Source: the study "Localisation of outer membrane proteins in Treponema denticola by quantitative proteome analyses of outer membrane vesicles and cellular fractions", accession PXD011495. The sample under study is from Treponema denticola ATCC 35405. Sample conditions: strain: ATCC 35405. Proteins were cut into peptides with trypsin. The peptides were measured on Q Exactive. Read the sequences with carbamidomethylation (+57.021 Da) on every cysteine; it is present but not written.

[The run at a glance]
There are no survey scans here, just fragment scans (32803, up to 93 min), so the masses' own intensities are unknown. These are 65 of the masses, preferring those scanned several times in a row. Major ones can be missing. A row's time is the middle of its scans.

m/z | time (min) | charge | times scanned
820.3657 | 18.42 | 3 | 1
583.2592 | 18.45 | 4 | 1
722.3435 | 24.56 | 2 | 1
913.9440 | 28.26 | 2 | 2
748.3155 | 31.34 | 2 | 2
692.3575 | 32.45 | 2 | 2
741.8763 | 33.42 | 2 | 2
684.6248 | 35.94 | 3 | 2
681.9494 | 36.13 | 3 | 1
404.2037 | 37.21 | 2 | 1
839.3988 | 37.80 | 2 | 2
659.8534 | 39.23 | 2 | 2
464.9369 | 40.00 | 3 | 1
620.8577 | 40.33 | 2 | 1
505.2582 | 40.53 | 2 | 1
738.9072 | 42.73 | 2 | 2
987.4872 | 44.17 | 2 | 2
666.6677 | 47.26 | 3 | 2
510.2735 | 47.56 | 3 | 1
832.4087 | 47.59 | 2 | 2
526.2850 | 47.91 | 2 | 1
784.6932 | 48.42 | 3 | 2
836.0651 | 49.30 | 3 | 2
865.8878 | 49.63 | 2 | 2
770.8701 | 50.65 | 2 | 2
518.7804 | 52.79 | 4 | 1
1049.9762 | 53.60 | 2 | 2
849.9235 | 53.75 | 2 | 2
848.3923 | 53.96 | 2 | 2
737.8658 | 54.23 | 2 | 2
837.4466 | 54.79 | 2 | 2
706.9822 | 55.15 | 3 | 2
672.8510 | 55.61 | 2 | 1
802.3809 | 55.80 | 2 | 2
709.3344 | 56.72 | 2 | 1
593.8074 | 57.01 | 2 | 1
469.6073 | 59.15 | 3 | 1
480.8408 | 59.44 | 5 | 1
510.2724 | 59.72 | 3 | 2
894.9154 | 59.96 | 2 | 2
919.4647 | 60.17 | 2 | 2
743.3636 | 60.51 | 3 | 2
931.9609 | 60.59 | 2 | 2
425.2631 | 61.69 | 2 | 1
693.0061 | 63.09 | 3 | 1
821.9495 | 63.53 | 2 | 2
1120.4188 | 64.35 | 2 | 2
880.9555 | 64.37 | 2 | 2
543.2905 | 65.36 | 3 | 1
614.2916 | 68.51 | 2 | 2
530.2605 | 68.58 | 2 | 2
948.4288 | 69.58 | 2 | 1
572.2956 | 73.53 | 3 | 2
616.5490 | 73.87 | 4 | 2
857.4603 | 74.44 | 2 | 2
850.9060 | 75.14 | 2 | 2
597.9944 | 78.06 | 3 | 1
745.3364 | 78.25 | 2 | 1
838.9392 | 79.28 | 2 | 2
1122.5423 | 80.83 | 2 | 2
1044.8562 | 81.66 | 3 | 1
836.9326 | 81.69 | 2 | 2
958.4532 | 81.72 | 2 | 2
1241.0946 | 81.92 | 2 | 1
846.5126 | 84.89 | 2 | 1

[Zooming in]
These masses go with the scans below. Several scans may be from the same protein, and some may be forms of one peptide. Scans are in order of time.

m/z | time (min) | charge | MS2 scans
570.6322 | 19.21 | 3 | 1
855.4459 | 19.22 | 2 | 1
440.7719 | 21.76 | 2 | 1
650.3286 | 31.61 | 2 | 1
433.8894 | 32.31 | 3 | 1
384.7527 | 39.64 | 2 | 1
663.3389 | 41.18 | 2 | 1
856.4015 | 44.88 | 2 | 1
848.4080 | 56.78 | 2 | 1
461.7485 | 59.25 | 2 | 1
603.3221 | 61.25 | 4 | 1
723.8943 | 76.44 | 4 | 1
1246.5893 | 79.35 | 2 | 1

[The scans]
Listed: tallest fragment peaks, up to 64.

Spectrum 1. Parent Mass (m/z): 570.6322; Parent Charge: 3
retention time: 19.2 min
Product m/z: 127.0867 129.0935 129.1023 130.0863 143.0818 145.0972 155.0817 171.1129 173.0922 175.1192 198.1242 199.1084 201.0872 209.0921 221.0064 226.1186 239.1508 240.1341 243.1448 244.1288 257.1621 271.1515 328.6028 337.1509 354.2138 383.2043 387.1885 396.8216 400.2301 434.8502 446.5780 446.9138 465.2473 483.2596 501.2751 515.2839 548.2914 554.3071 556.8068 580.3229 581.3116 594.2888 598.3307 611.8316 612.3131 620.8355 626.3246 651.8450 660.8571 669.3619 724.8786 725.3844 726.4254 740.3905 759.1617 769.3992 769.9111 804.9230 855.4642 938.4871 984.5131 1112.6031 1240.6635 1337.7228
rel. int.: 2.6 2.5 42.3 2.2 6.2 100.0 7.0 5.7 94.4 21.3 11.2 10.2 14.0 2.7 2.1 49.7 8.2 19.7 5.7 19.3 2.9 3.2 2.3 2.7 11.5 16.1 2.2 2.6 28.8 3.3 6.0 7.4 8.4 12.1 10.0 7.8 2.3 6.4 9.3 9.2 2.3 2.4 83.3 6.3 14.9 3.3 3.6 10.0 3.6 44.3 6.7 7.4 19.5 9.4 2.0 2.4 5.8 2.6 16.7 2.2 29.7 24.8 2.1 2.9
Best candidate: TAAEPQKEEKPTPQR 0.99
Protein: Protein-glutamate methylesterase/protein-glutamine glutaminase (cheB, P62646)
Peak identities: int(AA) at 143.08, a2 at 145.10, b2-H2O at 155.08, int(PT-CO) at 171.11, b2 at 173.09, y1 at 175.12, int(PT) at 199.11, int(AE) at 201.09, b3-H2O at 226.12, b3 at 244.13, int(QK) at 257.16, int(PQK) at 354.21, y3-NH3 at 383.20, int(KEE) at 387.19, y3 at 400.23, int(EPQK) at 483.26, y4 at 501.28, int(KEEK) at 515.28, y9-NH3^2 at 548.29, y9^2 at 556.81, y5-H2O at 580.32, y5 at 598.33, y10-H2O^2 at 611.83, y10^2 at 620.84, y11^2 at 669.36, y12-H2O^2 at 724.88, y12-H2O^2 isotope at 725.38, y6 at 726.43, int(PQKEEK) at 740.39, y13^2 at 769.40, y14^2 at 804.92, y7 at 855.46, y8 at 984.51, y9 at 1112.60, y10 at 1240.66, y11 at 1337.72

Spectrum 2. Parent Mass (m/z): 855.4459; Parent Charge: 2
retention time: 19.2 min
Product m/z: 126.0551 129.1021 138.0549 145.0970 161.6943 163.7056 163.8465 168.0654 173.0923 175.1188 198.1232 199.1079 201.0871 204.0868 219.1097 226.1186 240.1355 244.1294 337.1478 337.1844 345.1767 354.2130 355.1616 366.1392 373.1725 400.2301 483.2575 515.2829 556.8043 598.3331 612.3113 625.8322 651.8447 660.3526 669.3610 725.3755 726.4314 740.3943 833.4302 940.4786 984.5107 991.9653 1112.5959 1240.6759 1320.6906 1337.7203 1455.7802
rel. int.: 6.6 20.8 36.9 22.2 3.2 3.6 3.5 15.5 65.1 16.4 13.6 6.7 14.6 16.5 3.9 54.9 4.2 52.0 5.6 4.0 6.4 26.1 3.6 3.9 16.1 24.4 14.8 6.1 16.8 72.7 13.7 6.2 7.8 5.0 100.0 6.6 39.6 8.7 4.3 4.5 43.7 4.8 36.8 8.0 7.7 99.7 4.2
The same neutral mass as scan 1, at another charge and at about the same time. Shared peaks include that scan's y5, y6, y8, y9, y9^2, y10, y11 and y11^2.
Best candidate: TAAEPQKEEKPTPQR 0.99
Protein: Protein-glutamate methylesterase/protein-glutamine glutaminase (cheB, P62646)
Peak identities: a2 at 145.10, b2 at 173.09, y1 at 175.12, int(PT) at 199.11, int(AE) at 201.09, b3-H2O at 226.12, b3 at 244.13, a4 at 345.18, int(PQK) at 354.21, b4-H2O at 355.16, b4 at 373.17, y3 at 400.23, int(EPQK) at 483.26, int(KEEK) at 515.28, y9^2 at 556.80, y5 at 598.33, y11-H2O^2 at 660.35, y11^2 at 669.36, y12-NH3^2 at 725.38, y6 at 726.43, int(PQKEEK) at 740.39, y8 at 984.51, y9 at 1112.60, y10 at 1240.68, y11-NH3 at 1320.69, y11 at 1337.72

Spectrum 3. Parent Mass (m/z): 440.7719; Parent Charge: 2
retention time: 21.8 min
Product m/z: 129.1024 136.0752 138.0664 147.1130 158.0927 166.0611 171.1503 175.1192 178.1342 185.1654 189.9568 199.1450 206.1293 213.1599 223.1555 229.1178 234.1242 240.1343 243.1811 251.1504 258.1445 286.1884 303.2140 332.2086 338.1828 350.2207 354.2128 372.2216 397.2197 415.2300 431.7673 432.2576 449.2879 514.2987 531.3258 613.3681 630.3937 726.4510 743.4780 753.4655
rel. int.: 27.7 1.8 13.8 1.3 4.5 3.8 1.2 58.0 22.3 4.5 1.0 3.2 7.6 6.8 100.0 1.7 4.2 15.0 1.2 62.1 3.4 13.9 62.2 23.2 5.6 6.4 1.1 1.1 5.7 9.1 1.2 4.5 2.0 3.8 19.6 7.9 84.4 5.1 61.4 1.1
Best candidate: HLVVEKR 0.99
Protein: Protein-glutamate methylesterase/protein-glutamine glutaminase (cheB, P62646)
Peak identities: y1-NH3 at 158.09, int(VV-CO) at 171.15, y1 at 175.12, int(LV-CO) at 185.17, int(VV) at 199.15, int(LV) at 213.16, a2 at 223.16, int(VE) at 229.12, int(EK-H2O) at 240.13, b2 at 251.15, int(EK) at 258.14, y2-NH3 at 286.19, y2 at 303.21, b3-H2O at 332.21, b3 at 350.22, y3-NH3 at 415.23, prec-H2O^2 at 431.77, y3 at 432.26, b4 at 449.29, y4-NH3 at 514.30, y4 at 531.33, y5-NH3 at 613.37, y5 at 630.39, y6-NH3 at 726.45, y6 at 743.48

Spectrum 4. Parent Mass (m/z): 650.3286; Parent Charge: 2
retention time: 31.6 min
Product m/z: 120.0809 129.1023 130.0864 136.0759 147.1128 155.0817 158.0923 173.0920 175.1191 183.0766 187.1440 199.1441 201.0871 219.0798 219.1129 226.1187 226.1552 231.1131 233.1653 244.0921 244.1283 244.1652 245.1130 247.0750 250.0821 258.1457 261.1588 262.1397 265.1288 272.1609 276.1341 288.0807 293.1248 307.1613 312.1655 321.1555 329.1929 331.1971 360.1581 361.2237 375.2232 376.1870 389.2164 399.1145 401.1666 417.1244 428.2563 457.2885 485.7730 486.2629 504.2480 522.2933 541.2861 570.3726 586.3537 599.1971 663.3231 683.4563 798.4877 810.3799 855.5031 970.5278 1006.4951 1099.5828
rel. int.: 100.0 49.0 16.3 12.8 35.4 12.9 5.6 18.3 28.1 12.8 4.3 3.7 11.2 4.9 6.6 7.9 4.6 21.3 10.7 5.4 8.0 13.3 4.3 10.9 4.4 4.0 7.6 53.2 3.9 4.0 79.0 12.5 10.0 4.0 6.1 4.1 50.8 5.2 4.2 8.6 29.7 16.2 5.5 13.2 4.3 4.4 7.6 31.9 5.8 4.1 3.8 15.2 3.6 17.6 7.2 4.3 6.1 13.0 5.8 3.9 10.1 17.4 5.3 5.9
Best candidate: EAEDGDLIKPGR 0.99
Protein: Protein-glutamate methylesterase/protein-glutamine glutaminase (cheB, P62646)
Peak identities: y1-NH3 at 158.09, a2 at 173.09, y1 at 175.12, b2-H2O at 183.08, b2 at 201.09, int(DGD) at 288.08, y3-NH3 at 312.17, y3 at 329.19, int(DGDL) at 401.17, int(EDGD) at 417.12, y8^2 at 428.26, y4 at 457.29, y9^2 at 485.77, y10-H2O^2 at 541.29, y5 at 570.37, b6-H2O at 599.20, y6 at 683.46, y7 at 798.49, y8 at 855.50, y9 at 970.53, y10 at 1099.58

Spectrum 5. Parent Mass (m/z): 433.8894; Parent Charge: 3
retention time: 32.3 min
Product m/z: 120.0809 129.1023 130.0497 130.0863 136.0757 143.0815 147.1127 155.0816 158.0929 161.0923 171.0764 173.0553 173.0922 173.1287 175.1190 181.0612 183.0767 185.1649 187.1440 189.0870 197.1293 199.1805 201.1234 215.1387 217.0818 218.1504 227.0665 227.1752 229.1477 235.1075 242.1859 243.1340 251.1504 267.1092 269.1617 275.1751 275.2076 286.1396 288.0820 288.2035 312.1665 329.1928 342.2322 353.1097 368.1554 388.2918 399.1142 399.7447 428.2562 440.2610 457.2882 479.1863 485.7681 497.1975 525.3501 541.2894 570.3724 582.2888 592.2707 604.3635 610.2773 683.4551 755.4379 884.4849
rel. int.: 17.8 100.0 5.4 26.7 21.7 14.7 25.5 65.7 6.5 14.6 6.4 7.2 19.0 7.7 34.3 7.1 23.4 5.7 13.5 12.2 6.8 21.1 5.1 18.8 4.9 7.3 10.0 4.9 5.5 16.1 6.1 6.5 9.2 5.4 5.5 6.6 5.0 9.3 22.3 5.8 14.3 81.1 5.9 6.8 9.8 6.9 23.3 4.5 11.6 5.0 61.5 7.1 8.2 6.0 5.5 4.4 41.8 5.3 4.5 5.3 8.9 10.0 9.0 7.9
The same neutral mass as scan 4, at another charge. Recurring here: scan 4's y1, y3, y4, y5, y6, y8^2 and y9^2.
Best candidate: EAEDGDLIKPGR 0.99
Protein: Protein-glutamate methylesterase/protein-glutamine glutaminase (cheB, P62646)
Peak identities: y1-NH3 at 158.09, a2 at 173.09, y1 at 175.12, b2-H2O at 183.08, y4^2 at 229.15, int(GDL) at 286.14, int(DGD) at 288.08, y3-NH3 at 312.17, y3 at 329.19, y6^2 at 342.23, y7^2 at 399.74, y8^2 at 428.26, y4-NH3 at 440.26, y4 at 457.29, y9^2 at 485.77, y10-H2O^2 at 541.29, y5 at 570.37, y6 at 683.46
Another precursor seems to contribute: STILETEHLKK, 3+, precursor 433.58. Ions: y1 at 147.11, b2 at 189.09, y2 at 275.21, y3 at 388.29, y4 at 525.35, y6 at 755.44, y7 at 884.48

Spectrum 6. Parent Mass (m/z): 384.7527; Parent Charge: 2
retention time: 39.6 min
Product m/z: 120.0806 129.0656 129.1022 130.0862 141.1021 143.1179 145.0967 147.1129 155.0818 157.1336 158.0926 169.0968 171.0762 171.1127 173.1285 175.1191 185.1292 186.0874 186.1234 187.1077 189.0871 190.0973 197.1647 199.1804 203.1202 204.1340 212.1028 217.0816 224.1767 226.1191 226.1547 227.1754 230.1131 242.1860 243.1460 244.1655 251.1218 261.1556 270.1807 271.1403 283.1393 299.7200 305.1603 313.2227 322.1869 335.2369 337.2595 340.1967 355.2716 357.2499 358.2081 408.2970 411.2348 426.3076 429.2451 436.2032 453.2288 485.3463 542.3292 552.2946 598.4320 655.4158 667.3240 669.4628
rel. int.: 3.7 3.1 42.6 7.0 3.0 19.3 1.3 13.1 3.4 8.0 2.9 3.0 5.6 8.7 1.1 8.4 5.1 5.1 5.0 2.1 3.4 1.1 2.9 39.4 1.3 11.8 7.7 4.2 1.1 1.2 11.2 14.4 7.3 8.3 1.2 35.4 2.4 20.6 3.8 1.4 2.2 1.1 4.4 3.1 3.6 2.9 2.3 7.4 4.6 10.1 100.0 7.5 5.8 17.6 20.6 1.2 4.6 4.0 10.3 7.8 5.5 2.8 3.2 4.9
Best candidate: ILIAPGGK 0.99
Protein: Protein-glutamate methylesterase/protein-glutamine glutaminase (cheB, P62646)
Peak identities: y1-H2O at 129.10, y1-NH3 at 130.09, int(AP-CO) at 141.10, y1 at 147.11, int(PG) at 155.08, int(IA-CO) at 157.13, int(AP) at 169.10, int(IA) at 185.13, y2-H2O at 186.12, y2-NH3 at 187.11, a2 at 199.18, y2 at 204.13, int(PGG) at 212.10, int(APG) at 226.12, b2 at 227.18, y3-H2O at 243.15, y3 at 261.16, int(APGG) at 283.14, y4-H2O at 340.20, y4 at 358.21, y5 at 429.25, y6 at 542.33, y7 at 655.42
Another precursor seems to contribute: VALKLPK, 2+, precursor 384.77. Ions: b2 at 171.11, y2 at 244.17, y3 at 357.25, y4 at 485.35, y5 at 598.43, y6 at 669.46

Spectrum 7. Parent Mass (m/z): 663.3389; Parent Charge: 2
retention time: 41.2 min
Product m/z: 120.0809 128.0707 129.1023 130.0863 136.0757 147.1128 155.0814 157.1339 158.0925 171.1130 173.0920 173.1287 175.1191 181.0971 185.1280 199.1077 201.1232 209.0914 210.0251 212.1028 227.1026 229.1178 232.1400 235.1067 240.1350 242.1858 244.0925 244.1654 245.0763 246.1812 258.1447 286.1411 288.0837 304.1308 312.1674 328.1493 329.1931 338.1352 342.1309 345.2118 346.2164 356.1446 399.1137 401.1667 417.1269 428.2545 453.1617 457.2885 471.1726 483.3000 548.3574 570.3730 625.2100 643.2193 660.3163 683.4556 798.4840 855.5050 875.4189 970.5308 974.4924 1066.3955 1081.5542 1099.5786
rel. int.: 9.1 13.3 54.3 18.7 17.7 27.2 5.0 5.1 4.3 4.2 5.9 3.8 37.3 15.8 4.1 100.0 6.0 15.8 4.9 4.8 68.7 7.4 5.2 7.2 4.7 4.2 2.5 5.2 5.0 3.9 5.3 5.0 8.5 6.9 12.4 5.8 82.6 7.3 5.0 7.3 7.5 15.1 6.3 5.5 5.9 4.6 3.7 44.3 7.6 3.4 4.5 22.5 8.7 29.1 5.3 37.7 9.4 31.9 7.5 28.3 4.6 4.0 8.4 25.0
Compared with scan 5, the neutral mass is about 26.02 Da heavier. The peaks in common include that scan's y1, y3, y4, y5, y6 and y8^2.
Best candidate: [Delta:H(2)C(2)]-EAEDGDLIKPGR 0.85; else another sequence or form 0.15
Protein: Protein-glutamate methylesterase/protein-glutamine glutaminase (cheB, P62646)
Peak identities: a1 at 128.07, int(PG) at 155.08, y1-NH3 at 158.09, y1 at 175.12, a2 at 199.11, int(DL-CO) at 201.12, b2-H2O at 209.09, b2 at 227.10, int(DL) at 229.12, y2 at 232.14, int(IK) at 242.19, int(ED) at 245.08, int(GDL) at 286.14, int(DGD) at 288.08, y3-NH3 at 312.17, a3 at 328.15, y3 at 329.19, b3-H2O at 338.14, b3 at 356.14, int(DGDL) at 401.17, int(EDGD) at 417.13, y8^2 at 428.25, b4-H2O at 453.16, y4 at 457.29, b4 at 471.17, y5 at 570.37, b6-H2O at 625.21, b6 at 643.22, y6 at 683.46, y7 at 798.48, y8 at 855.51, y9 at 970.53, y10-H2O at 1081.55, y10 at 1099.58

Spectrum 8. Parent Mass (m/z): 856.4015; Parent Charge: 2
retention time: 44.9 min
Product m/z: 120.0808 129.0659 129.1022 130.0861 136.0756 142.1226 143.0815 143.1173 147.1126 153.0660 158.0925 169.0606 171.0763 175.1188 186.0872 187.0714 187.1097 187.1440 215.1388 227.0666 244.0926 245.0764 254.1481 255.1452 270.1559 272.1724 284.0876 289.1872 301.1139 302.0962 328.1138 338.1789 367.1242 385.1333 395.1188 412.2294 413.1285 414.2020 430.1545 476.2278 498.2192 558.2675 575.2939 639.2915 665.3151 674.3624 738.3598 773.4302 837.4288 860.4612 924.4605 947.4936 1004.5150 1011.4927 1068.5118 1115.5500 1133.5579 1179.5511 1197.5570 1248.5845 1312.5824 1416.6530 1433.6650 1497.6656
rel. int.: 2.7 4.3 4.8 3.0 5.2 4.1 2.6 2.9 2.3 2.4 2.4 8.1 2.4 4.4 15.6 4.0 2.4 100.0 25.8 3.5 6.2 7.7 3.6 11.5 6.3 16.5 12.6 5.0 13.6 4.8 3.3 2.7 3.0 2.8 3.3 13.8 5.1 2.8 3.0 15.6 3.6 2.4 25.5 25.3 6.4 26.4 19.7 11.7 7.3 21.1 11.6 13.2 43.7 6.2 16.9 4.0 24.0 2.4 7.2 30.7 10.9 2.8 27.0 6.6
Best candidate: TIGQDEGSSVVYGM[Oxidation]PR 0.99
Protein: Protein-glutamate methylesterase/protein-glutamine glutaminase (cheB, P62646)
Peak identities: Y immonium at 136.08, y1-NH3 at 158.09, int(EG-H2O) at 169.06, y1 at 175.12, int(GQ) at 186.09, int(EG) at 187.07, int(SV) at 187.11, a2 at 187.14, b2 at 215.14, int(DE-H2O) at 227.07, int(QD) at 244.09, int(DE) at 245.08, b3-H2O at 254.15, y2-NH3 at 255.15, y2 at 272.17, int(DEG-H2O) at 284.09, int(GQD) at 301.11, int(DEG) at 302.10, y4-CH4SO at 412.23, int(GQDE) at 430.15, y4 at 476.23, b5-NH3 at 498.22, y5-CH4SO at 575.29, y5 at 639.29, y6-CH4SO at 674.36, y6 at 738.36, y7-CH4SO at 773.43, y7 at 837.43, y8-CH4SO at 860.46, y8 at 924.46, y9-CH4SO at 947.49, y10-CH4SO at 1004.52, y9 at 1011.49, y10 at 1068.51, y11-CH4SO at 1133.56, y11-H2O at 1179.55, y11 at 1197.56, y12-CH4SO at 1248.58, y12 at 1312.58, y14-CH4SO at 1433.67, y14 at 1497.67

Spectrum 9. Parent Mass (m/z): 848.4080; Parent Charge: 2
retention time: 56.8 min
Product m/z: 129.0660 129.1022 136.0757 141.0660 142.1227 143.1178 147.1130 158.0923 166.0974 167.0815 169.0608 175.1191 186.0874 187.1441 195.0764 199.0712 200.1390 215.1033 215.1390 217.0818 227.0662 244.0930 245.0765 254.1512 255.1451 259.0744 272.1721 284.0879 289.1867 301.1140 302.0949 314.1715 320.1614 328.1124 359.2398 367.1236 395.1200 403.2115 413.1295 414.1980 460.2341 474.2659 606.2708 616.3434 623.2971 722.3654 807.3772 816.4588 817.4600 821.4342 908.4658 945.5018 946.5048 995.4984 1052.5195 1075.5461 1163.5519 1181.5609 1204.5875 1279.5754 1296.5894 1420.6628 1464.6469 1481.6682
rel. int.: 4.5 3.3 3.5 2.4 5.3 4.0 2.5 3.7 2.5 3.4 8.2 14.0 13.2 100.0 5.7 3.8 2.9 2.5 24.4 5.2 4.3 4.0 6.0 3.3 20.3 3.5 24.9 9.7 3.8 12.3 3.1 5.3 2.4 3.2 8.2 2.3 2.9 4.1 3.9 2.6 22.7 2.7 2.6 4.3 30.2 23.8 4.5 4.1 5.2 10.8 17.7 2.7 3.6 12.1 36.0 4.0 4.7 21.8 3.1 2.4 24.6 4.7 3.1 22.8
Against scan 8, this peptide measures about 15.99 Da lighter. Shared peaks include that scan's b2, y1 and y2. Moved by the same mass: scan 8's y4 to 460.23, y5 to 623.30, y6 to 722.37, y7 to 821.43, y8 to 908.47.
Best candidate: TIGQDEGSSVVYGMPR 0.99
Protein: Protein-glutamate methylesterase/protein-glutamine glutaminase (cheB, P62646)
Peak identities: Y immonium at 136.08, y1-NH3 at 158.09, y1 at 175.12, int(GQ) at 186.09, a2 at 187.14, b2 at 215.14, int(DE-CO) at 217.08, int(DE-H2O) at 227.07, int(QD) at 244.09, int(DE) at 245.08, b3-H2O at 254.15, y2-NH3 at 255.15, y2 at 272.17, int(GQD) at 301.11, int(VYG) at 320.16, y3 at 403.21, int(IGQD) at 414.20, y4 at 460.23, y5-NH3 at 606.27, y5 at 623.30, y6 at 722.37, y7 at 821.43, y8 at 908.47, y9 at 995.50, y10 at 1052.52, y11-H2O at 1163.55, y11 at 1181.56, y12 at 1296.59, y14-NH3 at 1464.65, y14 at 1481.67

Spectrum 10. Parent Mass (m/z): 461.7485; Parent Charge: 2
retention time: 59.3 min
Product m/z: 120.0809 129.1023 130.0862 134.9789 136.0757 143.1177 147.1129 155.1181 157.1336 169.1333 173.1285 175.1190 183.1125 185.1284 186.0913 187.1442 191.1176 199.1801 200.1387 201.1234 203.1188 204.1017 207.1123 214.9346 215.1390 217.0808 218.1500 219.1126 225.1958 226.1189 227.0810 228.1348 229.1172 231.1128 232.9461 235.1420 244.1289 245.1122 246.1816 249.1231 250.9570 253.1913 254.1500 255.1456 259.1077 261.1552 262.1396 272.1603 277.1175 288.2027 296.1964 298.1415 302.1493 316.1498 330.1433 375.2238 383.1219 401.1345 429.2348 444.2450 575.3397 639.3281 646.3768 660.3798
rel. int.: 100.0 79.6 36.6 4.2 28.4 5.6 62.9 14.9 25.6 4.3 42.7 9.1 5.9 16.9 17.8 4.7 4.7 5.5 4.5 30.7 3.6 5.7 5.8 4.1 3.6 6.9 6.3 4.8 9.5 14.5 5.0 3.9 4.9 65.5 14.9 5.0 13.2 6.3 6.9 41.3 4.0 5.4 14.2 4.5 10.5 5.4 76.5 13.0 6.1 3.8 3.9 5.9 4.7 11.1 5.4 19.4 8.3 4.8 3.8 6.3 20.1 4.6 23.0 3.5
Best candidate: EFALSLDK 0.85; else another sequence or form 0.15
Protein: Protein-glutamate methylesterase/protein-glutamine glutaminase (cheB, P62646)
Peak identities: F immonium at 120.08, y1-H2O at 129.10, y1-NH3 at 130.09, y1 at 147.11, int(AL-CO) at 157.13, int(LS-CO) at 173.13, int(LS-H2O) at 183.11, int(AL) at 185.13, int(FA-CO) at 191.12, int(LS) at 201.12, int(FA) at 219.11, int(LD) at 229.12, y2-H2O at 244.13, y2-NH3 at 245.11, a2 at 249.12, int(ALS-H2O) at 254.15, b2-H2O at 259.11, y2 at 262.14, int(ALS) at 272.16, b2 at 277.12, int(SLD-H2O) at 298.14, int(SLD) at 316.15, b3-H2O at 330.14, y3 at 375.22, int(LSLD) at 429.23, y4-H2O at 444.25, y5 at 575.34, y6 at 646.38

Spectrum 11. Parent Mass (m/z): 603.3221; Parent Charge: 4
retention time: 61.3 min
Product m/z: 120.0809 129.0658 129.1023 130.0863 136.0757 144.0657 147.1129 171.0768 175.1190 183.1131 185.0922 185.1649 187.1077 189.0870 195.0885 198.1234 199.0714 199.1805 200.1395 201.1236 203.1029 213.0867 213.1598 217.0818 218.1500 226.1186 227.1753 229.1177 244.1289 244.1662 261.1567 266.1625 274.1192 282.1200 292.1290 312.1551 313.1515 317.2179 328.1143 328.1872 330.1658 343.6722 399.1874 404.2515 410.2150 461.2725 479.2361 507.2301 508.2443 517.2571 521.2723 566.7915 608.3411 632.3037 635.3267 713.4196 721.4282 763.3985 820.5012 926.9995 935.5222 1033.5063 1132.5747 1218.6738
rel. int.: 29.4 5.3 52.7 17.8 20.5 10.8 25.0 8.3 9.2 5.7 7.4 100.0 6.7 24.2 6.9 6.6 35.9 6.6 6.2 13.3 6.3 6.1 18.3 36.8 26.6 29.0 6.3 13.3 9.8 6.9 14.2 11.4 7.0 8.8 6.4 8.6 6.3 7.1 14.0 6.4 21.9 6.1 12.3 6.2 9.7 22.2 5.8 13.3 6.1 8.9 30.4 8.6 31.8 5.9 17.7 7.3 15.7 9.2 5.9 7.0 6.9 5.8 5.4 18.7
Best candidate: VIDTEPQSGHKPSVDVLFGSVAK 0.99
Protein: Protein-glutamate methylesterase/protein-glutamine glutaminase (cheB, P62646)
Peak identities: F immonium at 120.08, y1-H2O at 129.10, y1-NH3 at 130.09, y1 at 147.11, a2 at 185.16, y2-H2O at 200.14, y2-NH3 at 201.12, b2 at 213.16, y2 at 218.15, int(GSV-H2O) at 226.12, int(GSV) at 244.13, int(FGS-H2O) at 274.12, int(SGH) at 282.12, int(FGS) at 292.13, int(IDT-H2O) at 312.16, int(PQS) at 313.15, y3 at 317.22, b3 at 328.19, int(IDT) at 330.17, int(PSVD) at 399.19, y4 at 404.25, int(SGHK) at 410.22, y5 at 461.27, int(PQSGH) at 507.23, y6 at 608.34, int(PQSGHK) at 635.33, y7 at 721.43, y8 at 820.50, y18^2 at 927.00, y9 at 935.52, b22^2 at 1132.57, y12 at 1218.67

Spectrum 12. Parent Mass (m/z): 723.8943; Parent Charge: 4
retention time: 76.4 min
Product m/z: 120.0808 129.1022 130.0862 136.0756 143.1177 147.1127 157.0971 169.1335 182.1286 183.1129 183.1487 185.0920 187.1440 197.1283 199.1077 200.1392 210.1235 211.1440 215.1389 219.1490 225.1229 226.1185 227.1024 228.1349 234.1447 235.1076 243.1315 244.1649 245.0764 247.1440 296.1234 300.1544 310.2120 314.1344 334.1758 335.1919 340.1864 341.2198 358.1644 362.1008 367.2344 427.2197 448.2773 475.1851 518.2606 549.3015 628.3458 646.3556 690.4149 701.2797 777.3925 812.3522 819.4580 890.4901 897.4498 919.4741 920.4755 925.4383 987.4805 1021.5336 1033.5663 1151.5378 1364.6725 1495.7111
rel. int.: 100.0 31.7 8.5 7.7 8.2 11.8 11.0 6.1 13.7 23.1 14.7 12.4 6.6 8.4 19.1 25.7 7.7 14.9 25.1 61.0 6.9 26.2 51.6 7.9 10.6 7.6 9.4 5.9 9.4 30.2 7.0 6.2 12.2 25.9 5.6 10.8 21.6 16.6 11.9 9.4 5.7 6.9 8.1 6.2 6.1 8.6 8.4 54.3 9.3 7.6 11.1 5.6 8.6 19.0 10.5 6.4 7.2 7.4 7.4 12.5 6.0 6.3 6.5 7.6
Best candidate: QVFASIDKDLPQPIVVVQHMPPGFTK picked at isotope +1 0.60; else another sequence or form 0.40
Protein: Protein-glutamate methylesterase/protein-glutamine glutaminase (cheB, P62646), if the peptide is right
Peak identities: F immonium at 120.08, y1-H2O at 129.10, y1-NH3 at 130.09, y1 at 147.11, a2 at 200.14, b2-H2O at 210.12, b2 at 228.13, int(PIV) at 310.21, y5 at 549.30, b6-H2O at 628.35, b6 at 646.36, y7 at 777.39, b9-NH3 at 987.48

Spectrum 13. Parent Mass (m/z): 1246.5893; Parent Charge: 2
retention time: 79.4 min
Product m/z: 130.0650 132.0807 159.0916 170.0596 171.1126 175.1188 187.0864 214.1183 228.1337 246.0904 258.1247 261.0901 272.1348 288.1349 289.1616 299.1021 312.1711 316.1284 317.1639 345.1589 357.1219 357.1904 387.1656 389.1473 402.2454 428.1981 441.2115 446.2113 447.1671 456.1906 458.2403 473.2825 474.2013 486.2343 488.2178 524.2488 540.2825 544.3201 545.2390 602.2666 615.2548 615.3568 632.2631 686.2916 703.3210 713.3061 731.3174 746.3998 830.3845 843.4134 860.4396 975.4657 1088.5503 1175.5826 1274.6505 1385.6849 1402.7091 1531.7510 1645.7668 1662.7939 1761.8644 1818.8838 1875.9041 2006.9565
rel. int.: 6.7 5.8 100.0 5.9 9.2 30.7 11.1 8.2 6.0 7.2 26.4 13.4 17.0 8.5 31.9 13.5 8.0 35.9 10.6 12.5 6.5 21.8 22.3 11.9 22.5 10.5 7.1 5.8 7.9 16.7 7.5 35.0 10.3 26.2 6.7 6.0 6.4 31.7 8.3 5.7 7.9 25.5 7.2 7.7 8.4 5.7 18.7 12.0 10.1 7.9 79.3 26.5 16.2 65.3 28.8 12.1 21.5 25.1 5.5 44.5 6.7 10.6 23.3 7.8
Best candidate: VAWEMGGVMEQVSLDNMAAAINR 0.99
Protein: Protein-glutamate methylesterase/protein-glutamine glutaminase (cheB, P62646)
Peak identities: W immonium at 159.09, b2 at 171.11, y1 at 175.12, int(GGV) at 214.12, int(QV) at 228.13, int(NM) at 246.09, int(AW) at 258.12, int(EM) at 261.09, y2-NH3 at 272.13, int(GVM) at 288.13, y2 at 289.16, int(WE) at 316.13, int(MGGV) at 345.16, b3 at 357.19, int(AWE) at 387.17, int(MEQ) at 389.15, y3 at 402.25, int(WEM) at 447.17, a4 at 458.24, y4 at 473.28, int(LDNM) at 474.20, b4 at 486.23, int(VMEQ) at 488.22, y5 at 544.32, y6 at 615.36, a7 at 703.32, b7-H2O at 713.31, b7 at 731.32, y7 at 746.40, b8 at 830.38, y8-NH3 at 843.41, y8 at 860.44, y9 at 975.47, y10 at 1088.55, y11 at 1175.58, y12 at 1274.65, y13-NH3 at 1385.68, y13 at 1402.71, y14 at 1531.75, y15-NH3 at 1645.77, y15 at 1662.79, y16 at 1761.86, y17 at 1818.88, y18 at 1875.90, y19 at 2006.96

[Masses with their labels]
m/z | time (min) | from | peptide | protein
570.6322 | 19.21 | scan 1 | TAAEPQKEEKPTPQR | cheB
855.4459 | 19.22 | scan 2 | TAAEPQKEEKPTPQR | cheB
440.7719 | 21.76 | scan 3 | HLVVEKR | cheB
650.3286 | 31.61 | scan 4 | EAEDGDLIKPGR | cheB
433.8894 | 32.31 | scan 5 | EAEDGDLIKPGR | cheB
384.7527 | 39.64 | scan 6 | ILIAPGGK | cheB
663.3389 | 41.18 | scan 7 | [Delta:H(2)C(2)]-EAEDGDLIKPGR | cheB
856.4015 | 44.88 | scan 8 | TIGQDEGSSVVYGM[Oxidation]PR | cheB
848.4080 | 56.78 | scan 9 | TIGQDEGSSVVYGMPR | cheB
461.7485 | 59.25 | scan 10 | EFALSLDK | cheB
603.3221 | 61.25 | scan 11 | VIDTEPQSGHKPSVDVLFGSVAK | cheB
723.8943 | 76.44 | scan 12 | QVFASIDKDLPQPIVVVQHMPPGFTK picked at isotope +1 (uncertain) | cheB, if the peptide is right
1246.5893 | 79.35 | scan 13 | VAWEMGGVMEQVSLDNMAAAINR | cheB

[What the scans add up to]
- Scans 1, 2, 3, 4, 5, 6, 7, 8, 9, 10, 11 and 13: 8 peptides of Protein-glutamate methylesterase/protein-glutamine glutaminase (cheB, P62646). These scans cover residues 163-177, 225-232, 240-266, 274-296 and 328-366 of its 372 residues. Scan 12 may belong here too.